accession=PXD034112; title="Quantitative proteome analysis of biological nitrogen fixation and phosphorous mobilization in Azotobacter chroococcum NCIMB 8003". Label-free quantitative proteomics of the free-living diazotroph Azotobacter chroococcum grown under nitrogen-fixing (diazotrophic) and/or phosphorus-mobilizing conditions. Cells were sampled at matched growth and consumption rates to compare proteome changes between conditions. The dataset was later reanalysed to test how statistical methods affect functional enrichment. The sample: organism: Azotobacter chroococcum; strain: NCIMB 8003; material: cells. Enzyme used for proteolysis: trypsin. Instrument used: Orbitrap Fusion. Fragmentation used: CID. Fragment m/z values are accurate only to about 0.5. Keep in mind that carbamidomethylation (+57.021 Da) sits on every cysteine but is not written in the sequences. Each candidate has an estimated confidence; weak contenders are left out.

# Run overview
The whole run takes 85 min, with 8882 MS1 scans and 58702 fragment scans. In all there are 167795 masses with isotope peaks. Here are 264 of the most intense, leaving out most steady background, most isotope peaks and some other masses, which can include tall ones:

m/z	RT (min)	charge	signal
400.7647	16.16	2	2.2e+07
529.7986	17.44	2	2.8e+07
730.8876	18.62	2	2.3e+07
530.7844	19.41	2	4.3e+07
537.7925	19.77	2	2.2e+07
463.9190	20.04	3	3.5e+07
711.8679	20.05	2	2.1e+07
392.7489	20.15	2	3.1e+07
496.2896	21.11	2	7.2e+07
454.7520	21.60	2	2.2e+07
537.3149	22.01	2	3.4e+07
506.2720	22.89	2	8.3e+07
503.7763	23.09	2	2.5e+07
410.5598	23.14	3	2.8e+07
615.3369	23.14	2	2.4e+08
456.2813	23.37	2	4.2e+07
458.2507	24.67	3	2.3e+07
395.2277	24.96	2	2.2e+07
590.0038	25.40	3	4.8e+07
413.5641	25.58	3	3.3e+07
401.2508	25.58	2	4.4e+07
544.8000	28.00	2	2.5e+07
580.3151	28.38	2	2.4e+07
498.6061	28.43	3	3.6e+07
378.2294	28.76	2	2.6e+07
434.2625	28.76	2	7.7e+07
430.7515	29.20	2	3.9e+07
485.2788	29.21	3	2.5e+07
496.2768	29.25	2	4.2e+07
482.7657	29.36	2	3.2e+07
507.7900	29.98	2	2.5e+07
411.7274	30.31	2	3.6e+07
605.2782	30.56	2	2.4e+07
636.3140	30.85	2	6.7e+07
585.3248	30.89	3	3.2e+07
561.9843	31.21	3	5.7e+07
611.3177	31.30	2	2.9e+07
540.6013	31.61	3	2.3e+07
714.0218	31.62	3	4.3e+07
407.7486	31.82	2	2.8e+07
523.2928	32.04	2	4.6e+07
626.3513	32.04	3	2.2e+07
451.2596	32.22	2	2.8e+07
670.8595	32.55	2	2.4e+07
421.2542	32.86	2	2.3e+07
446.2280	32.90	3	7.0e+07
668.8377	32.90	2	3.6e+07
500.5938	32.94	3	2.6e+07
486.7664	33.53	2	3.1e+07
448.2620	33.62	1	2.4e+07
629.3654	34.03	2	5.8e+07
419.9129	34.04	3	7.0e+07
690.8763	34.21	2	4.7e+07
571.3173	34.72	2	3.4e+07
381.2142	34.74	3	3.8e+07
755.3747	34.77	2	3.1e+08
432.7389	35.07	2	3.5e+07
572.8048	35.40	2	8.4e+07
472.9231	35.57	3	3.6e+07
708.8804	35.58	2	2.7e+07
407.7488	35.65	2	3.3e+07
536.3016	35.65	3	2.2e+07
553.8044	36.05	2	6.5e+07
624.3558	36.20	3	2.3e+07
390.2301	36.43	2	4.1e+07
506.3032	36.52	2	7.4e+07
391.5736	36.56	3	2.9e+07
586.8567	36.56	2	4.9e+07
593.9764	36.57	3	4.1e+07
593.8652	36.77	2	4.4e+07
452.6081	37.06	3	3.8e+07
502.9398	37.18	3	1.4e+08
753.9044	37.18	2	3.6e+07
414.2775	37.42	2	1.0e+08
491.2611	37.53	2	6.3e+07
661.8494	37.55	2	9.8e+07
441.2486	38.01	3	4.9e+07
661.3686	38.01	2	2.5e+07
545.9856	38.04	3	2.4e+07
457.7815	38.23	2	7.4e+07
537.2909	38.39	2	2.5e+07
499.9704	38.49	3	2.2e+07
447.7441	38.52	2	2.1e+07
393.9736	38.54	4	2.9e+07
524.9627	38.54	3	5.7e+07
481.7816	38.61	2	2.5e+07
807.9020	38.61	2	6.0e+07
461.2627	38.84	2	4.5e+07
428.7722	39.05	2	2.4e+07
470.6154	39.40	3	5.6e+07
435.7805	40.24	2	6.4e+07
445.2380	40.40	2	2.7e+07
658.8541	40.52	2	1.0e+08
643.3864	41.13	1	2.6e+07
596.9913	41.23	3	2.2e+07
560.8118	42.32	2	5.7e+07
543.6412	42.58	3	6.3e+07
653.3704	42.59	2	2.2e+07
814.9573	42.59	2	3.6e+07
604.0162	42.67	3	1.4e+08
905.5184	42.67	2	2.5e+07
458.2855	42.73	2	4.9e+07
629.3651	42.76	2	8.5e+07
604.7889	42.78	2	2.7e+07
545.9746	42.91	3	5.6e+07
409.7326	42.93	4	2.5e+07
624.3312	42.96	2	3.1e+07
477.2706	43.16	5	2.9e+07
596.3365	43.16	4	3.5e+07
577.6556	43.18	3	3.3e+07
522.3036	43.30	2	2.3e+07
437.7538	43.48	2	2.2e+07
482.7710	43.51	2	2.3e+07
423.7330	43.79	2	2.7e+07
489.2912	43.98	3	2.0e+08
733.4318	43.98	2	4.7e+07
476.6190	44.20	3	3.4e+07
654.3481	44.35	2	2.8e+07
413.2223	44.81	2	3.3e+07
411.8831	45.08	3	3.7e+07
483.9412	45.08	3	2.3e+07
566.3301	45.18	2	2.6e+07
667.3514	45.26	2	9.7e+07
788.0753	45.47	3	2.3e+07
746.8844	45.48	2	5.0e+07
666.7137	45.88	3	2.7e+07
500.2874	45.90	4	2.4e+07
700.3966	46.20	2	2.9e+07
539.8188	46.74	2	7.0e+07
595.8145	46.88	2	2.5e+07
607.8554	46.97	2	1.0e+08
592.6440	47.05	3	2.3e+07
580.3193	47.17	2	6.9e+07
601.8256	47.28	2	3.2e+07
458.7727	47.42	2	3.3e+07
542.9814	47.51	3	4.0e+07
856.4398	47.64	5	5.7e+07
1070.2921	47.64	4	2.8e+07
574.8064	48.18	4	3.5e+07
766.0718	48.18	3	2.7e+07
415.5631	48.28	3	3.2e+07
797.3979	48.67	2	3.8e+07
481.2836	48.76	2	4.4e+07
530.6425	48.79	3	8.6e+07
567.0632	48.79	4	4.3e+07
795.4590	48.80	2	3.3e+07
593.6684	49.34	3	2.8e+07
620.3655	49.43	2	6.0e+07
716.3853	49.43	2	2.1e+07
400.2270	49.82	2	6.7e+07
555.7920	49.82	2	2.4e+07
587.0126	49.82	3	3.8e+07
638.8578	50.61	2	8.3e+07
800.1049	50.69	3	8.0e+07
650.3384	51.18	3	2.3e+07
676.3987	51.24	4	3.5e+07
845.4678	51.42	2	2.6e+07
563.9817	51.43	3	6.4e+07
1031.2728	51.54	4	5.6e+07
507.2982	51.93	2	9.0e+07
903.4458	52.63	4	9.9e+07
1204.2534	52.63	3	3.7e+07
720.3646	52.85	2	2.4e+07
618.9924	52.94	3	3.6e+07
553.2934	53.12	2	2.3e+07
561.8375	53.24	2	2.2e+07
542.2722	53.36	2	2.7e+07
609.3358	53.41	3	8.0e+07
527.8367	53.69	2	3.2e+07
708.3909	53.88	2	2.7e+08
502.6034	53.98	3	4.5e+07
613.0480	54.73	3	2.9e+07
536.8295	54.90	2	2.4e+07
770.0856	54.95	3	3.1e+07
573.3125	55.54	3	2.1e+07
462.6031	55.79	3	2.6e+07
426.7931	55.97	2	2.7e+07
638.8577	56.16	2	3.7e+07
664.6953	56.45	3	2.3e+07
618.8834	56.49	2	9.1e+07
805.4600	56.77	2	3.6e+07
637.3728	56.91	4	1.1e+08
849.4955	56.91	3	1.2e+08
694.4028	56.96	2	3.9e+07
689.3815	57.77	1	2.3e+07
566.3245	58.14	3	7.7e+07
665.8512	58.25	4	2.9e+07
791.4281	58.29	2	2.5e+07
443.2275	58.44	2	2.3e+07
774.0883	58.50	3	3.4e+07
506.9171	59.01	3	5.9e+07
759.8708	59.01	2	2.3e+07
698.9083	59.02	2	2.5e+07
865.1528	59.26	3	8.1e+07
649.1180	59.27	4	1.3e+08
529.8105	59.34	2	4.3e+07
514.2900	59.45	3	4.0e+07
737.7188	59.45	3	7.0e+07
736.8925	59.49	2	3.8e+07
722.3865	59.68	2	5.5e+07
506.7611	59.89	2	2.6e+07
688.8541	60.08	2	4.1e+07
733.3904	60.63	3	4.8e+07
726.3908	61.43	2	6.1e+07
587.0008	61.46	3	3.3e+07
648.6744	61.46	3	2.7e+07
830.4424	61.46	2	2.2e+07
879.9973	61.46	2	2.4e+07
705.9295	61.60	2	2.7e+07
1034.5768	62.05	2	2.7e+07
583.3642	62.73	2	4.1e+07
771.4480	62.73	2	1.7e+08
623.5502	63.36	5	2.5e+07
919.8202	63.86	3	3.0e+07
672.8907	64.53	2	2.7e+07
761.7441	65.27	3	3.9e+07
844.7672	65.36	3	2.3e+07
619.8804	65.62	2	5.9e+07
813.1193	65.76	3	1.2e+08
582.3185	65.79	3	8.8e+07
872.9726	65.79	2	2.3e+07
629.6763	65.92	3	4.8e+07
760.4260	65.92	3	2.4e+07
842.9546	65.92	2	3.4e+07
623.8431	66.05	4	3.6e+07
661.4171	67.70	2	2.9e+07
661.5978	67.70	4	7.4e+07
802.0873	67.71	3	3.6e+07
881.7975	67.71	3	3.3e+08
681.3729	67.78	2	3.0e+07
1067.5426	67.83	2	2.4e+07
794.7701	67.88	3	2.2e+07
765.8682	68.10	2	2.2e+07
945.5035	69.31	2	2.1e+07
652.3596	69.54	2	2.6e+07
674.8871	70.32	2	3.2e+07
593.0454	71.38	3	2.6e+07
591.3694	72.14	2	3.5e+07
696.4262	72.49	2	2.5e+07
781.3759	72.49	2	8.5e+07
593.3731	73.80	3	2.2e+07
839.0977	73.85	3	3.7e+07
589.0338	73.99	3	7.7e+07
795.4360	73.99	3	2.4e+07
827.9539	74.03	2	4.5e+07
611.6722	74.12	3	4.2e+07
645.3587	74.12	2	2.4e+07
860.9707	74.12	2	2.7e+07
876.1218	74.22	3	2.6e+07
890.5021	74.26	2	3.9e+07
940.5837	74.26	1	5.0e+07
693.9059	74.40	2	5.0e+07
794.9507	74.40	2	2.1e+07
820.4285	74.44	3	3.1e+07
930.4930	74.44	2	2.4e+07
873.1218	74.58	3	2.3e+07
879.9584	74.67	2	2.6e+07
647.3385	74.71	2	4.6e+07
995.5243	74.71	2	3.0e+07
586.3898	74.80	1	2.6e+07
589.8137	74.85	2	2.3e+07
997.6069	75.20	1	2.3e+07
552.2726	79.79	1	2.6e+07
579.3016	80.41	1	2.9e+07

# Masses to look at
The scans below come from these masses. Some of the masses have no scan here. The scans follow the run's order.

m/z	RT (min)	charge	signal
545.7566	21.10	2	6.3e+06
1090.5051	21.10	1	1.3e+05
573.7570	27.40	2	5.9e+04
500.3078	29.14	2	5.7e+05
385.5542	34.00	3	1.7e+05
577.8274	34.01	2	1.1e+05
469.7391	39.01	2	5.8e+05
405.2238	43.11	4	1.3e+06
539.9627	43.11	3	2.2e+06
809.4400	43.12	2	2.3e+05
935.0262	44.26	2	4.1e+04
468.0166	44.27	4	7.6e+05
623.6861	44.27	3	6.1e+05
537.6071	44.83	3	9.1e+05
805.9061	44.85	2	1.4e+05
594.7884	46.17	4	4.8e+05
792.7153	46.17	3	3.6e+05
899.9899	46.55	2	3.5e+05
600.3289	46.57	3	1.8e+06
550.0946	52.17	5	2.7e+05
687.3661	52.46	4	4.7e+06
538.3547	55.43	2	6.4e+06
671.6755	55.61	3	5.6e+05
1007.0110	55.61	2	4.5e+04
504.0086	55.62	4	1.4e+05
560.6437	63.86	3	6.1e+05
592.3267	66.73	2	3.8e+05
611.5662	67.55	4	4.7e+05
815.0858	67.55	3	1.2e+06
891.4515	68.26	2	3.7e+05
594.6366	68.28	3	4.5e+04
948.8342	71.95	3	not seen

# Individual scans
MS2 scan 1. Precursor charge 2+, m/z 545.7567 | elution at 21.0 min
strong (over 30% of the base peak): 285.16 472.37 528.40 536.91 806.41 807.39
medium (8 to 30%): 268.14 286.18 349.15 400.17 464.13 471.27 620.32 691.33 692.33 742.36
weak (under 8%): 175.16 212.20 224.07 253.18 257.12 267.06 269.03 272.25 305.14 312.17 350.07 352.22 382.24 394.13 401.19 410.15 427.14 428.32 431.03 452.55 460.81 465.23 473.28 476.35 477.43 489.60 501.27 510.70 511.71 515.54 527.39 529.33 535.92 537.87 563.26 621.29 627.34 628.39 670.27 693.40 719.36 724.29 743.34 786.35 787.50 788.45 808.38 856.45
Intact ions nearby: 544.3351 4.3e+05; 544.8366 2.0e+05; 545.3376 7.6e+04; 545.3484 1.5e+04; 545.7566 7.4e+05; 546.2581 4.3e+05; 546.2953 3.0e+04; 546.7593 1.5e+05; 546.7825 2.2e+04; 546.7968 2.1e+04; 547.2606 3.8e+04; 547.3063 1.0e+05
Ions assigned: 175.16 y1 +R, 349.15 y3 +SS, 464.13 y4 +D, 563.26 y5 +V, 620.32 y6 +G, 691.33 y7 +A, 806.41 y8 +D, 472.37 y9++ +H, 285.16 b2 +FH, 400.17 b3 +D, 471.27 b4 +A, 528.40 b5 +G, 627.34 b6 +V, 742.36 b7 +D, 788.45 y8-H2O, 268.14 b2-NH3, 382.24 b3-H2O, 257.12 a2, 536.91 precursor-H2O++, 350.07 y3 13C, 401.19 b3 13C, 465.23 y4 13C, 529.33 b5 13C, 621.29 y6 13C, 628.39 b6 13C, 692.33 y7 13C, 743.34 b7 13C, 807.39 y8 13C
Match: FHDAGVDSSR
Posterior probability: 99%

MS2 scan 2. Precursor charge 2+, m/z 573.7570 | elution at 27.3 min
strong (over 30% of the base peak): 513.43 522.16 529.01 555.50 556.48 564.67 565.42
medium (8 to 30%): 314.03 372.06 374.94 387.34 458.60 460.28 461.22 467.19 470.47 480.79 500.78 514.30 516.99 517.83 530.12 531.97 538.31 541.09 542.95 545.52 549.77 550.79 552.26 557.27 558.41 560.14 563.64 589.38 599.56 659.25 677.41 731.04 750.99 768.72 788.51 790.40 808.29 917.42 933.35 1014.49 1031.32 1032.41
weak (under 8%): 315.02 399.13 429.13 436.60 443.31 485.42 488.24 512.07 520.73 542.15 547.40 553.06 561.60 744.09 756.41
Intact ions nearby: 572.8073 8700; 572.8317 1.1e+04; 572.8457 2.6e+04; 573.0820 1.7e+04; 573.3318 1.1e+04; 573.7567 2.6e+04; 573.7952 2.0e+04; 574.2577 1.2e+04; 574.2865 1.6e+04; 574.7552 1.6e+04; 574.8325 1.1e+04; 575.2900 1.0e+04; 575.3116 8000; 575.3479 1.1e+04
Ions assigned: 488.24 y4, 589.38 y5 +T, 443.31 b4, 558.41 b5 +D, 659.25 b6 +T, 788.51 b7 +E, 917.42 b8 +E, 1031.32 b9 +N, 1014.49 b9-NH3, 564.67 precursor-H2O++, 1032.41 b9 13C
Match: SVQQDTEENP
Posterior probability: 99%

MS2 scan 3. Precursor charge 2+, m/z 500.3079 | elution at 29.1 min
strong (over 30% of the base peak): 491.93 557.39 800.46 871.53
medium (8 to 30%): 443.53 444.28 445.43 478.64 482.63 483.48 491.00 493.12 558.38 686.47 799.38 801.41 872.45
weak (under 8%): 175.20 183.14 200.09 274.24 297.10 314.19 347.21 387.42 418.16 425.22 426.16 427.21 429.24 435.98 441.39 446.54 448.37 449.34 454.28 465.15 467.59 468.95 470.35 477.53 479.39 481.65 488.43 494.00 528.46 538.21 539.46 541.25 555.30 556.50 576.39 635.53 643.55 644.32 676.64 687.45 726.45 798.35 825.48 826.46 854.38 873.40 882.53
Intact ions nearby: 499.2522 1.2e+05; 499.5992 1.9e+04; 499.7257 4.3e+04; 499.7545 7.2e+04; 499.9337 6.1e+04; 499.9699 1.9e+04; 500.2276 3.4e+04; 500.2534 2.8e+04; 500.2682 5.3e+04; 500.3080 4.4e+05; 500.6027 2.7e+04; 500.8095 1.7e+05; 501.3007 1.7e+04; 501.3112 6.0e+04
Ions assigned: 175.20 y1 +R, 274.24 y2 +V, 387.42 y3 +L, 444.28 y4 +G, 557.39 y5 +L, 686.47 y6 +E, 800.46 y7 +N, 871.53 y8 +A, 200.09 b2 +KA, 314.19 b3 +N, 726.45 b7, 825.48 b8 +V, 183.14 b2-NH3, 297.10 b3-NH3, 425.22 b4-H2O, 445.43 y4 13C, 558.38 y5 13C, 687.45 y6 13C, 801.41 y7 13C, 872.45 y8 13C
Match: KANELGLVR
Posterior probability: 99%

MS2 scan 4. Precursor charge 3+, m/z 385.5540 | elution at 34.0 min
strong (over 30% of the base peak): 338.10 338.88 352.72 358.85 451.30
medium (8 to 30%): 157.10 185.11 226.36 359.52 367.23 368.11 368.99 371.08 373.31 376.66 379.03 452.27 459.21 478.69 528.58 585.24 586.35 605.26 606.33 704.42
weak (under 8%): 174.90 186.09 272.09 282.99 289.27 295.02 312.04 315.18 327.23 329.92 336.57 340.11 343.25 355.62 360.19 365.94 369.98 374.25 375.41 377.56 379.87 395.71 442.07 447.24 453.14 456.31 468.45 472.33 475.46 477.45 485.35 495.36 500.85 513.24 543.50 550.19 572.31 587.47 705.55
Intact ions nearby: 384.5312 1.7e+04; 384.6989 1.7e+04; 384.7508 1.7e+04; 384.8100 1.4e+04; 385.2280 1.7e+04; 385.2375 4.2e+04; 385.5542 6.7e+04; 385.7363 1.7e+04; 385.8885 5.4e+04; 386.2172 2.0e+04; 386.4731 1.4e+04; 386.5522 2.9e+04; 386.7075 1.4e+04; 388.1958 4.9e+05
Ions assigned: 338.10 y2 +YR, 451.30 y3 +I, 226.36 y3++, 550.19 y4 +V, 528.58 y8++, 327.23 b3 +VAR, 605.26 b5 +DY, 704.42 b6 +V, 157.10 y1-H2O, 352.72 b6++ or y8+++, 452.27 y3 13C, 705.55 b6 13C
Match: VARDYVIYR
Posterior probability: 95%

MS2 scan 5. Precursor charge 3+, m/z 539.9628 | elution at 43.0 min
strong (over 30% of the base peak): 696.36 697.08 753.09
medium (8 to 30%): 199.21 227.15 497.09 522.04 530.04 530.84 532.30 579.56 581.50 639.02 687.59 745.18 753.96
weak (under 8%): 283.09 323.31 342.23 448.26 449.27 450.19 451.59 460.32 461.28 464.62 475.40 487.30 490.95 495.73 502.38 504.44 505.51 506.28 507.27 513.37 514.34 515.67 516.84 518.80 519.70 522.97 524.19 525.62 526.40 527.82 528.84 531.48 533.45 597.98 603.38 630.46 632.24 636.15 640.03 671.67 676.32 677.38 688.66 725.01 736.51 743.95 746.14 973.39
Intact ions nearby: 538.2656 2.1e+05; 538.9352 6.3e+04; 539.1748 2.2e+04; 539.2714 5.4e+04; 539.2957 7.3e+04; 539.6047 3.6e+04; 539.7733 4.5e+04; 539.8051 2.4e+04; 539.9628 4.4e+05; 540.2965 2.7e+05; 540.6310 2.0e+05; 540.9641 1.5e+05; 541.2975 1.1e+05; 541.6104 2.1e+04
Ions assigned: 475.40 y4, 532.30 y5 +G, 581.50 y10++, 639.02 y11++ +D, 696.36 y12++ +D, 753.09 y13++ +L, 227.15 b2 +LL, 342.23 b3 +D, 973.39 b8, 487.30 b8++, 736.51 b13++, 687.59 y12-H2O++, 199.21 a2, 533.45 y5 13C
Match: LLDDMQKELGEAKK
Posterior probability: 99%

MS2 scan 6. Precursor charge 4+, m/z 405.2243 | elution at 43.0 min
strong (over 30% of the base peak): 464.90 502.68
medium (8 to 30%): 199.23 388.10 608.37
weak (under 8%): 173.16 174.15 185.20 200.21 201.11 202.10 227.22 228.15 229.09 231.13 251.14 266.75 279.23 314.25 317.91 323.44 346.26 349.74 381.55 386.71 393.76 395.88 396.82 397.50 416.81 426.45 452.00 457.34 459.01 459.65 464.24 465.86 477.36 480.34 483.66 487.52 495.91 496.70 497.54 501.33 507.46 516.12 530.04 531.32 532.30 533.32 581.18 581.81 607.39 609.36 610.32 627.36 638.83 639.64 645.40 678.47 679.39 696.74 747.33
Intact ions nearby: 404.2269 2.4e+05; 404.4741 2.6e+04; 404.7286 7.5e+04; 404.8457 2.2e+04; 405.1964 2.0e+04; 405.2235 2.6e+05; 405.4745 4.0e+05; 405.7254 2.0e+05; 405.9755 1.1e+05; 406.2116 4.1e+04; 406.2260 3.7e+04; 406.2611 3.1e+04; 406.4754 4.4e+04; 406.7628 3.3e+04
Ions assigned: 532.30 y5, 464.90 y12+++, 502.68 y13+++ +L, 227.22 b2 +LL, 627.36 y6-H2O, 199.23 a2, 314.25 a3, 388.10 y7++ or y10+++, 533.32 y5 13C
Match: LLDDMQKELGEAKK
Posterior probability: 99%

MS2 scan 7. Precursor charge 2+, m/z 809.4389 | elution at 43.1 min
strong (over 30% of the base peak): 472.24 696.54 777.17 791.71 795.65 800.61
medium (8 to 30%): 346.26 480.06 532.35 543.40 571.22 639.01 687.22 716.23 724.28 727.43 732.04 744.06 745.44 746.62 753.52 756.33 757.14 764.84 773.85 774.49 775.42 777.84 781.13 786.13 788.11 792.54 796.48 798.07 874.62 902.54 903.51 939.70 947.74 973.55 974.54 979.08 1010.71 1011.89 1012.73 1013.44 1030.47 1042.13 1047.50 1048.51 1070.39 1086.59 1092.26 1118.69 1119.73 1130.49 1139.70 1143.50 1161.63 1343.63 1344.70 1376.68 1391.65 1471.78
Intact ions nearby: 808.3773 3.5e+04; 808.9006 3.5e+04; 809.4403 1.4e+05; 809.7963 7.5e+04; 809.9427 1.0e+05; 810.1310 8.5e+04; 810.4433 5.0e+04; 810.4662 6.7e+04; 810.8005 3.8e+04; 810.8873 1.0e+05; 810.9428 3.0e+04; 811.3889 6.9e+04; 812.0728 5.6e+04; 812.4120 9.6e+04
The same neutral mass as scan 5, at another charge and at about the same time. The peaks in common include scan 5's b8, y5, y11++ and y12++.
Ions assigned: 346.26 y3 +AKK, 532.35 y5 +GE, 774.49 y7 +EL, 902.54 y8 +K, 1161.63 y10 +MQ, 639.01 y11++ +D, 1391.65 y12 +D, 696.54 y12++, 716.23 b6, 973.55 b8 +KE, 1086.59 b9 +L, 1343.63 b12 +GEA, 1471.78 b13 +K, 800.61 precursor-H2O++, 775.42 y7 13C, 903.51 y8 13C, 974.54 b8 13C, 1344.70 b12 13C
Match: LLDDMQKELGEAKK
Posterior probability: 99%

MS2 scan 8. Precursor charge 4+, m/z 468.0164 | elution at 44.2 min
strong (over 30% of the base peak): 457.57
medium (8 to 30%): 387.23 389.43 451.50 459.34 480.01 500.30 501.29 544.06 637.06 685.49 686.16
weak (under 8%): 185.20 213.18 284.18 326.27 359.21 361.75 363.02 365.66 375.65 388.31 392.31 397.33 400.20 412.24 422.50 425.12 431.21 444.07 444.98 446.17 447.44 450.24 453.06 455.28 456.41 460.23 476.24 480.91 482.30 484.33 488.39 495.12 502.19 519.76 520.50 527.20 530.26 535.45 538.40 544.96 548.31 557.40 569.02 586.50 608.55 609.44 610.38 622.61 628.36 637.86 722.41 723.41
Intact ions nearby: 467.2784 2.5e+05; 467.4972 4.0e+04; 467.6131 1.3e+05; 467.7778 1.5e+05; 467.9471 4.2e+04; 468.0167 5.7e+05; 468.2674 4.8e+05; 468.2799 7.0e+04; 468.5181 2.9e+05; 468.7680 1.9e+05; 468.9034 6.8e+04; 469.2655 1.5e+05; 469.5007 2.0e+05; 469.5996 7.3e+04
Ions assigned: 459.34 y3 +KRR, 480.01 y8++, 544.06 y9++ +Q, 637.06 y11++ +GE, 685.49 y12++ +P, 457.57 y12+++, 387.23 b4, 500.30 b5 +L, 451.50 y12-H2O+++, 388.31 b4 13C, 501.29 b5 13C
Match: LSDALPGEQDIASIKRR
Posterior probability: 99%

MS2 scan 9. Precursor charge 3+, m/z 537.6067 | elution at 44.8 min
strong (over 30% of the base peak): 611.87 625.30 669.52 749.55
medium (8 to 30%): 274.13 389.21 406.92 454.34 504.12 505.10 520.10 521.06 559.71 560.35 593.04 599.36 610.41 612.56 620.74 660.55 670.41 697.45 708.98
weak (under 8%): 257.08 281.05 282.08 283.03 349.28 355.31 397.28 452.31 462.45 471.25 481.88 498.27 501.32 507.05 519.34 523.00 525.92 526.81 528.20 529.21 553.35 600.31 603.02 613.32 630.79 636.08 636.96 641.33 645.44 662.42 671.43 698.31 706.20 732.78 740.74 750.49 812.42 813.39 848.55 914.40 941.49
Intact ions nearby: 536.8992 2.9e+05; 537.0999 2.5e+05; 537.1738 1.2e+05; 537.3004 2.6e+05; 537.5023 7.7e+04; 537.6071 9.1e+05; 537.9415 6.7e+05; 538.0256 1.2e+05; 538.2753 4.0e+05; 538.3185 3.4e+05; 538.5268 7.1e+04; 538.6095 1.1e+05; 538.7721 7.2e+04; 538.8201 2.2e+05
Ions assigned: 355.31 y3 +HAK, 454.34 y4 +V, 553.35 y5 +V, 610.41 y6 +G, 697.45 y7 +S, 349.28 y7++, 812.42 y8 +D, 406.92 y8++, 941.49 y9 +E, 471.25 y9++, 611.87 y12++ +PLA, 669.52 y13++ +D, 749.55 y14++ +C, 274.13 b2 +LC, 389.21 b3 +D, 599.36 b5 +PL, 914.40 b8 +AED, 501.32 b9++ +S, 660.55 y13-H2O++, 521.06 b10-H2O++, 600.31 b5 13C, 698.31 y7 13C, 813.39 y8 13C
Match: LCDPLAEDSGVVHAK
Posterior probability: 99%

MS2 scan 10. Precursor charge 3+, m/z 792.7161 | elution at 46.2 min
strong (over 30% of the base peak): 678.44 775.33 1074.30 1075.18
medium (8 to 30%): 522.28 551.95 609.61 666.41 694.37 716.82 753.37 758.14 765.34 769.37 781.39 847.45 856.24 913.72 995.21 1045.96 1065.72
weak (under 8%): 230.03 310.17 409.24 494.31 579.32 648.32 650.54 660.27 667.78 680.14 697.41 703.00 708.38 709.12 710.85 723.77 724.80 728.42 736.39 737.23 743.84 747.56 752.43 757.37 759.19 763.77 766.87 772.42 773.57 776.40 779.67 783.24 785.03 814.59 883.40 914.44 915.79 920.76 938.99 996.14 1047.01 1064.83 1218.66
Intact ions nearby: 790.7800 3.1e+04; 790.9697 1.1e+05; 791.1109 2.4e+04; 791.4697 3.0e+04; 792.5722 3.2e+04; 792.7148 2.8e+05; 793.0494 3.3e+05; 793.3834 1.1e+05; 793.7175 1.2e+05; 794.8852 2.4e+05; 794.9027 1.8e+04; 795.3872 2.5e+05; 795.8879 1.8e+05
Ions assigned: 551.95 y8++, 856.24 y13++, 913.72 y14++ +D, 995.21 y15++ +Y, 1045.96 y16++ +T, 1074.30 y17++ +G, 230.03 b2 +TQ, 666.41 b6, 694.37 b12++, 648.32 b6-H2O, 914.44 b8-NH3, 609.61 y9++ or y14+++, 753.37 y18-H2O+++ or y18-NH3+++
Match: TQGTYDQHLDDIERICQQR
Posterior probability: 99%

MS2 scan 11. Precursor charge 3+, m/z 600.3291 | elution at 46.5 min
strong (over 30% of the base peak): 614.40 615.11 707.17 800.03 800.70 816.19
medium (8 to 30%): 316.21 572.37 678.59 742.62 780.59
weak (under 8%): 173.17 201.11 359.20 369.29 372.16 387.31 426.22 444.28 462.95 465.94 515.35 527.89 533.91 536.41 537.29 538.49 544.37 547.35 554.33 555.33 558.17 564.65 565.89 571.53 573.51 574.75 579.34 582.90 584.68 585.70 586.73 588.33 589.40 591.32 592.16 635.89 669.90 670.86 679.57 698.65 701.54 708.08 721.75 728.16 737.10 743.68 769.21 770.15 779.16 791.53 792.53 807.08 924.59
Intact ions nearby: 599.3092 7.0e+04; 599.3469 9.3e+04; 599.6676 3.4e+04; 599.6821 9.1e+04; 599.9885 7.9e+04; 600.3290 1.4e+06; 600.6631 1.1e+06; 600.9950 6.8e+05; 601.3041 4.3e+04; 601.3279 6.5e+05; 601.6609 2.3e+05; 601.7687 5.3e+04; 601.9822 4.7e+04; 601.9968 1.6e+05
Ions assigned: 614.40 y11++, 678.59 y12++ +Q, 707.17 y13++ +G, 742.62 y14++ +A, 800.03 y15++ +D, 201.11 b2 +SI, 316.21 b3 +D, 387.31 b4 +A, 444.28 b5 +G, 572.37 b6 +Q, 426.22 b5-H2O, 554.33 b6-H2O, 173.17 a2, 573.51 b6 13C
Match: SIDAGQPPVLSCSALKR
Posterior probability: 90%

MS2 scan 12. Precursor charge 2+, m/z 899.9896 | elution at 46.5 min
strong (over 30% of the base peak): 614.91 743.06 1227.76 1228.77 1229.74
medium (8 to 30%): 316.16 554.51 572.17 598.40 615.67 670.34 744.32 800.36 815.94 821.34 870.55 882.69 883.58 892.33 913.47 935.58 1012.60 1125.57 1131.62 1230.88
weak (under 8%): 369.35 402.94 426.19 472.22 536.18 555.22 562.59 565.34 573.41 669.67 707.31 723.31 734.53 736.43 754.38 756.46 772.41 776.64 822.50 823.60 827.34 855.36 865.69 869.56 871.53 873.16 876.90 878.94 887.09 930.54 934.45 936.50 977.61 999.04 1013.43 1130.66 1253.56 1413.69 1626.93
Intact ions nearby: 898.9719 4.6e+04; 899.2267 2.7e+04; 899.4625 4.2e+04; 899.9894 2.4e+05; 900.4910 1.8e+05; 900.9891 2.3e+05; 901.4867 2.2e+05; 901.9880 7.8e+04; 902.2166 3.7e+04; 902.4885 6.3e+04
The same neutral mass as scan 11, in a different charge state and at about the same time. Recurring here: scan 11's b3, b6 and y15++.
Ions assigned: 734.53 y6, 821.34 y7 +S, 934.45 y8 +L, 1130.66 y10 +PV, 1227.76 y11 +P, 800.36 y15++, 316.16 b3 +SID, 572.17 b6 +AGQ, 426.19 b5-H2O, 555.22 b6-NH3, 822.50 y7 13C
Match: SIDAGQPPVLSCSALKR
Posterior probability: 90%

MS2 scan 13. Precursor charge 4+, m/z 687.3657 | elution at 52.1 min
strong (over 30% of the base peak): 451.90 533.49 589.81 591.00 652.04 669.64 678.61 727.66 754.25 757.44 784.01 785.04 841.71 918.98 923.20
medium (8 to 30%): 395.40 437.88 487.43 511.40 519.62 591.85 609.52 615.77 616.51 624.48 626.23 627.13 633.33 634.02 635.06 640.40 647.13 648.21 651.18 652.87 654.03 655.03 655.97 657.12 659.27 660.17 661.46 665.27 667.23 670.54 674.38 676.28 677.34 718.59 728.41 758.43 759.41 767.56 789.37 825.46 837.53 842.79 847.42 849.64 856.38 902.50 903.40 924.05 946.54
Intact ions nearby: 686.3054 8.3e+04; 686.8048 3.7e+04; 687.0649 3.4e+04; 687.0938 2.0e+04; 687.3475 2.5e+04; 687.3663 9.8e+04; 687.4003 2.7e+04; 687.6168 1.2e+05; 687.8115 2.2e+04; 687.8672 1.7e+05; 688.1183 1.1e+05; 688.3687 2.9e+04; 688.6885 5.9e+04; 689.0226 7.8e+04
Ions assigned: 511.40 y4, 626.23 y5 +D, 754.25 y6 +Q, 825.46 y7 +A, 589.81 y10++ +PQQ, 654.03 y11++ +K, 727.66 y12++ +F, 784.01 y13++ +L, 841.71 y14++ +D, 923.20 y15++ +Y, 789.37 b6, 395.40 b6++, 902.50 b7 +I, 451.90 b7++, 533.49 b8++ +Y, 591.00 b9++ +D, 785.04 b12++ +LFK
Match: KREFVEIYDLFKPQQAQDQAHR
Posterior probability: 99%

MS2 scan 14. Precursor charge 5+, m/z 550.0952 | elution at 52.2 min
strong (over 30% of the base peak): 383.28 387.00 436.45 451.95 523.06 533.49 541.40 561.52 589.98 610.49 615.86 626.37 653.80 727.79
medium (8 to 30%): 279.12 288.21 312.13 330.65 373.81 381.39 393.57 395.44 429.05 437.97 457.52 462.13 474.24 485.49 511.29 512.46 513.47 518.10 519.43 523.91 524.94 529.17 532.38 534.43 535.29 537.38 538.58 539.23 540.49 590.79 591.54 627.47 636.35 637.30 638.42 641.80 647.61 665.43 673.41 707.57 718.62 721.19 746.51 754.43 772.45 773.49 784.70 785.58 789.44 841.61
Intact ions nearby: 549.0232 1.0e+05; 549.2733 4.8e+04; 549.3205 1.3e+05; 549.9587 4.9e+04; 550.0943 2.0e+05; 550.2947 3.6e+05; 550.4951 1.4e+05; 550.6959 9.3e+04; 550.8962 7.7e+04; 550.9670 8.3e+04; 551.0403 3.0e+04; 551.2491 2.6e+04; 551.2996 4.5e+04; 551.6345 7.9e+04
The same neutral mass as scan 13, in a different charge state and at about the same time. Recurring here: that scan's b8++, y4, y5, y6, y10++, y11++, y12++ and y14++.
Ions assigned: 383.28 y3 +AHR, 511.29 y4 +Q, 626.37 y5 +D, 754.43 y6 +Q, 541.40 y9++ +QQA, 589.98 y10++ +P, 653.80 y11++ +K, 436.45 y11+++, 727.79 y12++ +F, 523.06 y13+++ +L, 841.61 y14++ +D, 615.86 y15+++ +Y, 789.44 b6, 395.44 b6++, 451.95 b7++ +I, 533.49 b8++ +Y, 721.19 b11++ +DLF, 561.52 y14+++ or b4, 627.47 y5 13C
Match: KREFVEIYDLFKPQQAQDQAHR
Posterior probability: 99%

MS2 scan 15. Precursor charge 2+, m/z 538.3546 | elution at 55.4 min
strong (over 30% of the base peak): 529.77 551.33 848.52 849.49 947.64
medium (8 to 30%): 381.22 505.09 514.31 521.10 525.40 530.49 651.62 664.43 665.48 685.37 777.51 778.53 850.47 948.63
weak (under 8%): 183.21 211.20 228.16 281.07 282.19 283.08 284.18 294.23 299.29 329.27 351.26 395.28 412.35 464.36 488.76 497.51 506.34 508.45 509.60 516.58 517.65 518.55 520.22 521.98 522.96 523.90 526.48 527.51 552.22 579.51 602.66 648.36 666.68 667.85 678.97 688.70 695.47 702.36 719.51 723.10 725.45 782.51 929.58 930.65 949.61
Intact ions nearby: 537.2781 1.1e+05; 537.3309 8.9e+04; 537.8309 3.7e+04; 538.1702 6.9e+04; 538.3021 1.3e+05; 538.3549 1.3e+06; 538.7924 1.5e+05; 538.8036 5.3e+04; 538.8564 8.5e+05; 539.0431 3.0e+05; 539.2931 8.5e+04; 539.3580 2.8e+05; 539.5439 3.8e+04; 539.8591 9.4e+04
Ions assigned: 294.23 y2 +FK, 381.22 y3 +S, 551.33 y5 +GL, 664.43 y6 +L, 777.51 y7 +L, 848.52 y8 +A, 947.64 y9 +V, 228.16 b2 +KV, 299.29 b3 +A, 412.35 b4 +L, 525.40 b5 +L, 695.47 b7 +GL, 782.51 b8 +S, 211.20 b2-NH3, 282.19 b3-NH3, 395.28 b4-NH3, 508.45 b5-NH3, 529.77 precursor-H2O++, 552.22 y5 13C, 665.48 y6 13C, 778.53 y7 13C, 849.49 y8 13C, 948.63 y9 13C
Match: KVALLGLSFK
Posterior probability: 99%

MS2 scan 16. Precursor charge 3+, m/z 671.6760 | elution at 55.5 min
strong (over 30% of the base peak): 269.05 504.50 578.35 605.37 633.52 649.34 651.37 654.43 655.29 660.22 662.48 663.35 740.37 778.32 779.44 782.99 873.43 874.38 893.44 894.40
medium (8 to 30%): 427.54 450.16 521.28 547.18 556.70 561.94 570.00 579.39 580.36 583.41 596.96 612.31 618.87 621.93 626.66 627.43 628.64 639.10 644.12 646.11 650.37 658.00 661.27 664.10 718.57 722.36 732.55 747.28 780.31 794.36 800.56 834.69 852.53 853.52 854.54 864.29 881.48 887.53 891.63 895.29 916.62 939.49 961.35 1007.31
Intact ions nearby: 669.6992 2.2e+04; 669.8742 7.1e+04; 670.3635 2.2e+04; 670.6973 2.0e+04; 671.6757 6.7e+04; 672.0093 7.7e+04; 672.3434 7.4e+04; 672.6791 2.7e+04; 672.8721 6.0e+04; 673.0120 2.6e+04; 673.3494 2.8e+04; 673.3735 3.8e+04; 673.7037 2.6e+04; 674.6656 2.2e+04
Ions assigned: 450.16 y3 +FQR, 521.28 y4 +A, 578.35 y5 +G, 649.34 y6 +A, 778.32 y7 +E, 893.44 y8 +D, 873.43 y16++, 269.05 b2 +HM, 504.50 b9++, 718.57 b13++, 579.39 y5 13C
Match: HMPDKAIDVIDEAGAFQR
Posterior probability: 90%

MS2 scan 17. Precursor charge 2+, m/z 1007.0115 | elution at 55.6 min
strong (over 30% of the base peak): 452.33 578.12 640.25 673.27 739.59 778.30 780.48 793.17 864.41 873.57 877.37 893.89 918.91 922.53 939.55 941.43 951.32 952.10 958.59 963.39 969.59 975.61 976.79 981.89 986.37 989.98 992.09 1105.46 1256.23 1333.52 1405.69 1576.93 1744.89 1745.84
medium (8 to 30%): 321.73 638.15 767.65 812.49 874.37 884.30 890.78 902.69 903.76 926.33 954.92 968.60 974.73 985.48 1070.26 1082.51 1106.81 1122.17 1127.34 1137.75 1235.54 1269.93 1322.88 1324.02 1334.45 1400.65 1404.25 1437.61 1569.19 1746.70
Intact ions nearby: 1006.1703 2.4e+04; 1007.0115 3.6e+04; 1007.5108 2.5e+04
Ions assigned: 578.12 y5, 778.30 y7 +EA, 1105.46 y10 +VID, 1333.52 y12 +ID, 1744.89 y16, 793.17 b7, 1235.54 b11, 1334.45 y12 13C
Match: HMPDKAIDVIDEAGAFQR
Posterior probability: 90%

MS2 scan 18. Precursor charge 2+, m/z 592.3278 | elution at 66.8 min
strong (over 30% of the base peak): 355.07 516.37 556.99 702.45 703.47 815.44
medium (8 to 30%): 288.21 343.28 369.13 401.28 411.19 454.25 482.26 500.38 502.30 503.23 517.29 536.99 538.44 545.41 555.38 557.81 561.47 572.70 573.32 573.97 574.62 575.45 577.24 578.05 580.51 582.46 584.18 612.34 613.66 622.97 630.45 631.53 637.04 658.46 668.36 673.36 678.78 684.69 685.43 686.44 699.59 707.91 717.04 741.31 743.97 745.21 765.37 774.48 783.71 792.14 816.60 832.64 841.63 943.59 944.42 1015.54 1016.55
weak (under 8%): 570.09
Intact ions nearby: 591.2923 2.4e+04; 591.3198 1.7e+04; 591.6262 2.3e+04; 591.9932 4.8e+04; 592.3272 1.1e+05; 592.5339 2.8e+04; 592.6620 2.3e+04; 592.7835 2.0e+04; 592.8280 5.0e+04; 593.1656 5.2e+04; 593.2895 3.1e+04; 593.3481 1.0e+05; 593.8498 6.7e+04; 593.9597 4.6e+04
Ions assigned: 288.21 y2 +LR, 516.37 y4 +PM, 702.45 y5 +W, 815.44 y6 +I, 1015.54 y8 +AE, 556.99 y9++ +P, 369.13 b4, 482.26 b5 +I, 668.36 b6 +W, 765.37 b7 +P, 401.28 y3-H2O, 517.29 y4 13C, 703.47 y5 13C, 816.60 y6 13C, 1016.55 y8 13C
Match: APAEIWPMLR
Posterior probability: 99%

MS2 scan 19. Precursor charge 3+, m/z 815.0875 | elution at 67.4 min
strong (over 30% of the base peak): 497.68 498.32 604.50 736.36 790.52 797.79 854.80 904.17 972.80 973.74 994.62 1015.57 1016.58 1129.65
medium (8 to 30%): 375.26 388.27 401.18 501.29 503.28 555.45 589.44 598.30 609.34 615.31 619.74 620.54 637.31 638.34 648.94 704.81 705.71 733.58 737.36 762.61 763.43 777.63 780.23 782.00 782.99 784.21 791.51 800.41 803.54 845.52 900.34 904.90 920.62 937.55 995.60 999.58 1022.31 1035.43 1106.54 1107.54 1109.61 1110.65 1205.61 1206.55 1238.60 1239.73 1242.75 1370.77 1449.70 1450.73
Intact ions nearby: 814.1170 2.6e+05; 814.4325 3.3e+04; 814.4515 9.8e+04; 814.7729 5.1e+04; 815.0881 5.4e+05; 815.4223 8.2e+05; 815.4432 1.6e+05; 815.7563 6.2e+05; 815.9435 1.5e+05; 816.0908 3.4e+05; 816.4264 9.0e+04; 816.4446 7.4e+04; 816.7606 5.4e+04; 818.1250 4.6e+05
Ions assigned: 375.26 y3 +LSR, 503.28 y4 +K, 604.50 y5 +T, 733.58 y6 +E, 790.52 y7 +G, 937.55 y8 +F, 994.62 y9 +G, 1109.61 y10 +D, 555.45 y10++, 1238.60 y11 +E, 619.74 y11++, 704.81 y13++ +AV, 762.61 y14++ +D, 854.80 y16++ +AL, 904.17 y17++ +V, 972.80 y18++ +H, 648.94 y18+++, 1022.31 y19++ +V, 401.18 b4, 637.31 b6 +VH, 736.36 b7 +V, 1106.54 b11, 1205.61 b12 +V, 1449.70 b14 +ED, 845.52 y16-H2O++, 609.34 a6, 920.62 b9 or b18++, 1035.43 b10 or b20++, 638.34 b6 13C, 737.36 b7 13C, 791.51 y7 13C, 995.60 y9 13C, 1107.54 b11 13C, 1110.65 y10 13C
Match: VGDEVHVALDAVEDGFGETKLSR
Posterior probability: 99%

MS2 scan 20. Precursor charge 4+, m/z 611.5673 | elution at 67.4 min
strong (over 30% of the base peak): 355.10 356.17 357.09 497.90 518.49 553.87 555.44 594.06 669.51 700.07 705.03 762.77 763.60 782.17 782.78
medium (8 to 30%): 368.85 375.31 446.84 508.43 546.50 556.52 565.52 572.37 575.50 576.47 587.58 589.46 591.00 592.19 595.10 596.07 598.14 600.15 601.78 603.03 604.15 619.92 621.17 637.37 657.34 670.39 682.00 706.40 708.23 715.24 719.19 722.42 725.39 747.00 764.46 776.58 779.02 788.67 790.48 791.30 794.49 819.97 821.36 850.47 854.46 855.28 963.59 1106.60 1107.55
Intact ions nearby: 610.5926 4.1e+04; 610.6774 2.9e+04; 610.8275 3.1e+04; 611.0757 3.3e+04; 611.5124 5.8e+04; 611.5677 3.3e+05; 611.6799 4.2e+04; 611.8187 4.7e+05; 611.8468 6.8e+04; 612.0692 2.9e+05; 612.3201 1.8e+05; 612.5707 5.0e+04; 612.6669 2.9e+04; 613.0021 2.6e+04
Same neutral mass as scan 19, in a different charge state and at about the same time. The peaks in common include that scan's b11, y3, y7, y10++, y11++, y13++, y14++ and y16++.
Ions assigned: 375.31 y3 +LSR, 790.48 y7, 497.90 y9++ +GF, 555.44 y10++ +D, 619.92 y11++ +E, 669.51 y12++ +V, 705.03 y13++ +A, 762.77 y14++ +D, 854.46 y16++ +AL, 782.17 y22+++, 637.37 b6, 368.85 b7++ +V, 518.49 b10++ +ALD, 1106.60 b11 +A, 553.87 b11++, 725.39 b14++ +VED, 791.30 y7 13C
Match: VGDEVHVALDAVEDGFGETKLSR
Posterior probability: 99%

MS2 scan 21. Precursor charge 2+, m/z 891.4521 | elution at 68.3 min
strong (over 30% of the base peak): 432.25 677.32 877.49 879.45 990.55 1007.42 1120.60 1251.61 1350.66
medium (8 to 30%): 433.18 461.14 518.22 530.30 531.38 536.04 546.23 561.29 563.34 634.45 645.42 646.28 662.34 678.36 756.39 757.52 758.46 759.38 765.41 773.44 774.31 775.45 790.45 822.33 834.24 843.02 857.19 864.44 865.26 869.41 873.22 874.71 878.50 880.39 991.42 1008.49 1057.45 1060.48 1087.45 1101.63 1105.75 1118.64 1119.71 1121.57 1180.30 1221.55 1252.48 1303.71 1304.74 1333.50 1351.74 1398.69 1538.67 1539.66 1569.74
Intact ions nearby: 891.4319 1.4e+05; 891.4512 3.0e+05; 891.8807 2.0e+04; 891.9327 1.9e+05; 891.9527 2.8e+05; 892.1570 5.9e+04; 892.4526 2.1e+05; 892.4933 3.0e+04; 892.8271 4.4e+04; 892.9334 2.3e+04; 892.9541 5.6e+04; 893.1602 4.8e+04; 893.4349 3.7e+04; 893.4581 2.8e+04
Ions assigned: 432.25 y4, 561.29 y5 +E, 765.41 y7 +GF, 822.33 y8 +G, 879.45 y9 +G, 1007.42 y10 +Q, 1120.60 y11 +I, 1251.61 y12 +M, 1398.69 y13 +F, 1569.74 y15 +GN, 662.34 b6, 775.45 b7 +I, 1221.55 b12, 1350.66 b13 +E, 645.42 b6-NH3, 757.52 b7-H2O, 758.46 b7-NH3, 1057.45 b11-NH3, 634.45 a6, 433.18 y4 13C, 759.38 b7-NH3 13C, 880.39 y9 13C, 1008.49 y10 13C, 1121.57 y11 13C, 1252.48 y12 13C, 1351.74 b13 13C
Match: VIGNFMIQGGGFEPGMK
Posterior probability: 99%

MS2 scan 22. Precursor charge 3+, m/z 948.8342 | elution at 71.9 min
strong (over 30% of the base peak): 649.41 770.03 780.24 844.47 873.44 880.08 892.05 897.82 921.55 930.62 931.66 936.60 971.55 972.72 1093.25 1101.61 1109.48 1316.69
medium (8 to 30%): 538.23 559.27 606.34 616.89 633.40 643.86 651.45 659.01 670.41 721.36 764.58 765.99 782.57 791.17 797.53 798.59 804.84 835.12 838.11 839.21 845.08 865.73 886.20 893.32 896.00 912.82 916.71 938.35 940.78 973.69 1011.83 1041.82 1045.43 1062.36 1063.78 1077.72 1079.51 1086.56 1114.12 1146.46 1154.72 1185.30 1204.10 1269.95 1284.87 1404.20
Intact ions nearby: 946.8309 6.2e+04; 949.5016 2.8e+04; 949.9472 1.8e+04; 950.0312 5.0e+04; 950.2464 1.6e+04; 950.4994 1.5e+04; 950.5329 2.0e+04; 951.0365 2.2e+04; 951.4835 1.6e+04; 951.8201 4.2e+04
Ions assigned: 971.55 y9, 1086.56 y10 +D, 880.08 b17++, 559.27 b6-NH3, 659.01 b13++ or y12++, 1316.69 y12 or b13
Match: SSTAQTAEGEKILIVDDDPGLSSLLER
Posterior probability: 90%

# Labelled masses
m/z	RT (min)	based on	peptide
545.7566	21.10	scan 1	FHDAGVDSSR
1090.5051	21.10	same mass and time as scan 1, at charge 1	FHDAGVDSSR
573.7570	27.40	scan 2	SVQQDTEENP
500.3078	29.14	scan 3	KANELGLVR
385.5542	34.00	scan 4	VARDYVIYR
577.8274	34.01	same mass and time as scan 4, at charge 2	VARDYVIYR
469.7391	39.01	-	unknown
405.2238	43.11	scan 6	LLDDMQKELGEAKK
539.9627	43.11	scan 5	LLDDMQKELGEAKK
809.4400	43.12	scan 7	LLDDMQKELGEAKK
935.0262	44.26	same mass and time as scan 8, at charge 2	LSDALPGEQDIASIKRR
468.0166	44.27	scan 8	LSDALPGEQDIASIKRR
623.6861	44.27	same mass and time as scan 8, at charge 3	LSDALPGEQDIASIKRR
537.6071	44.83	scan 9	LCDPLAEDSGVVHAK
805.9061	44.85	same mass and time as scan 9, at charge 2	LCDPLAEDSGVVHAK
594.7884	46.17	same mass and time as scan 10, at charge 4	TQGTYDQHLDDIERICQQR
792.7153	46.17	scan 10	TQGTYDQHLDDIERICQQR
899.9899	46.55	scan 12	SIDAGQPPVLSCSALKR
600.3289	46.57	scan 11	SIDAGQPPVLSCSALKR
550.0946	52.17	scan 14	KREFVEIYDLFKPQQAQDQAHR
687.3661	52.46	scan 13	KREFVEIYDLFKPQQAQDQAHR
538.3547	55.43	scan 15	KVALLGLSFK
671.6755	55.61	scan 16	HMPDKAIDVIDEAGAFQR
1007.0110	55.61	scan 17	HMPDKAIDVIDEAGAFQR
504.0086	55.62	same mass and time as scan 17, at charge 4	HMPDKAIDVIDEAGAFQR
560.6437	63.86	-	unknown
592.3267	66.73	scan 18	APAEIWPMLR
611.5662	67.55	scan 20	VGDEVHVALDAVEDGFGETKLSR
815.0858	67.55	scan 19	VGDEVHVALDAVEDGFGETKLSR
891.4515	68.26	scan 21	VIGNFMIQGGGFEPGMK
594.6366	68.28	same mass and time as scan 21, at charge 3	VIGNFMIQGGGFEPGMK
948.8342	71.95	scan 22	SSTAQTAEGEKILIVDDDPGLSSLLER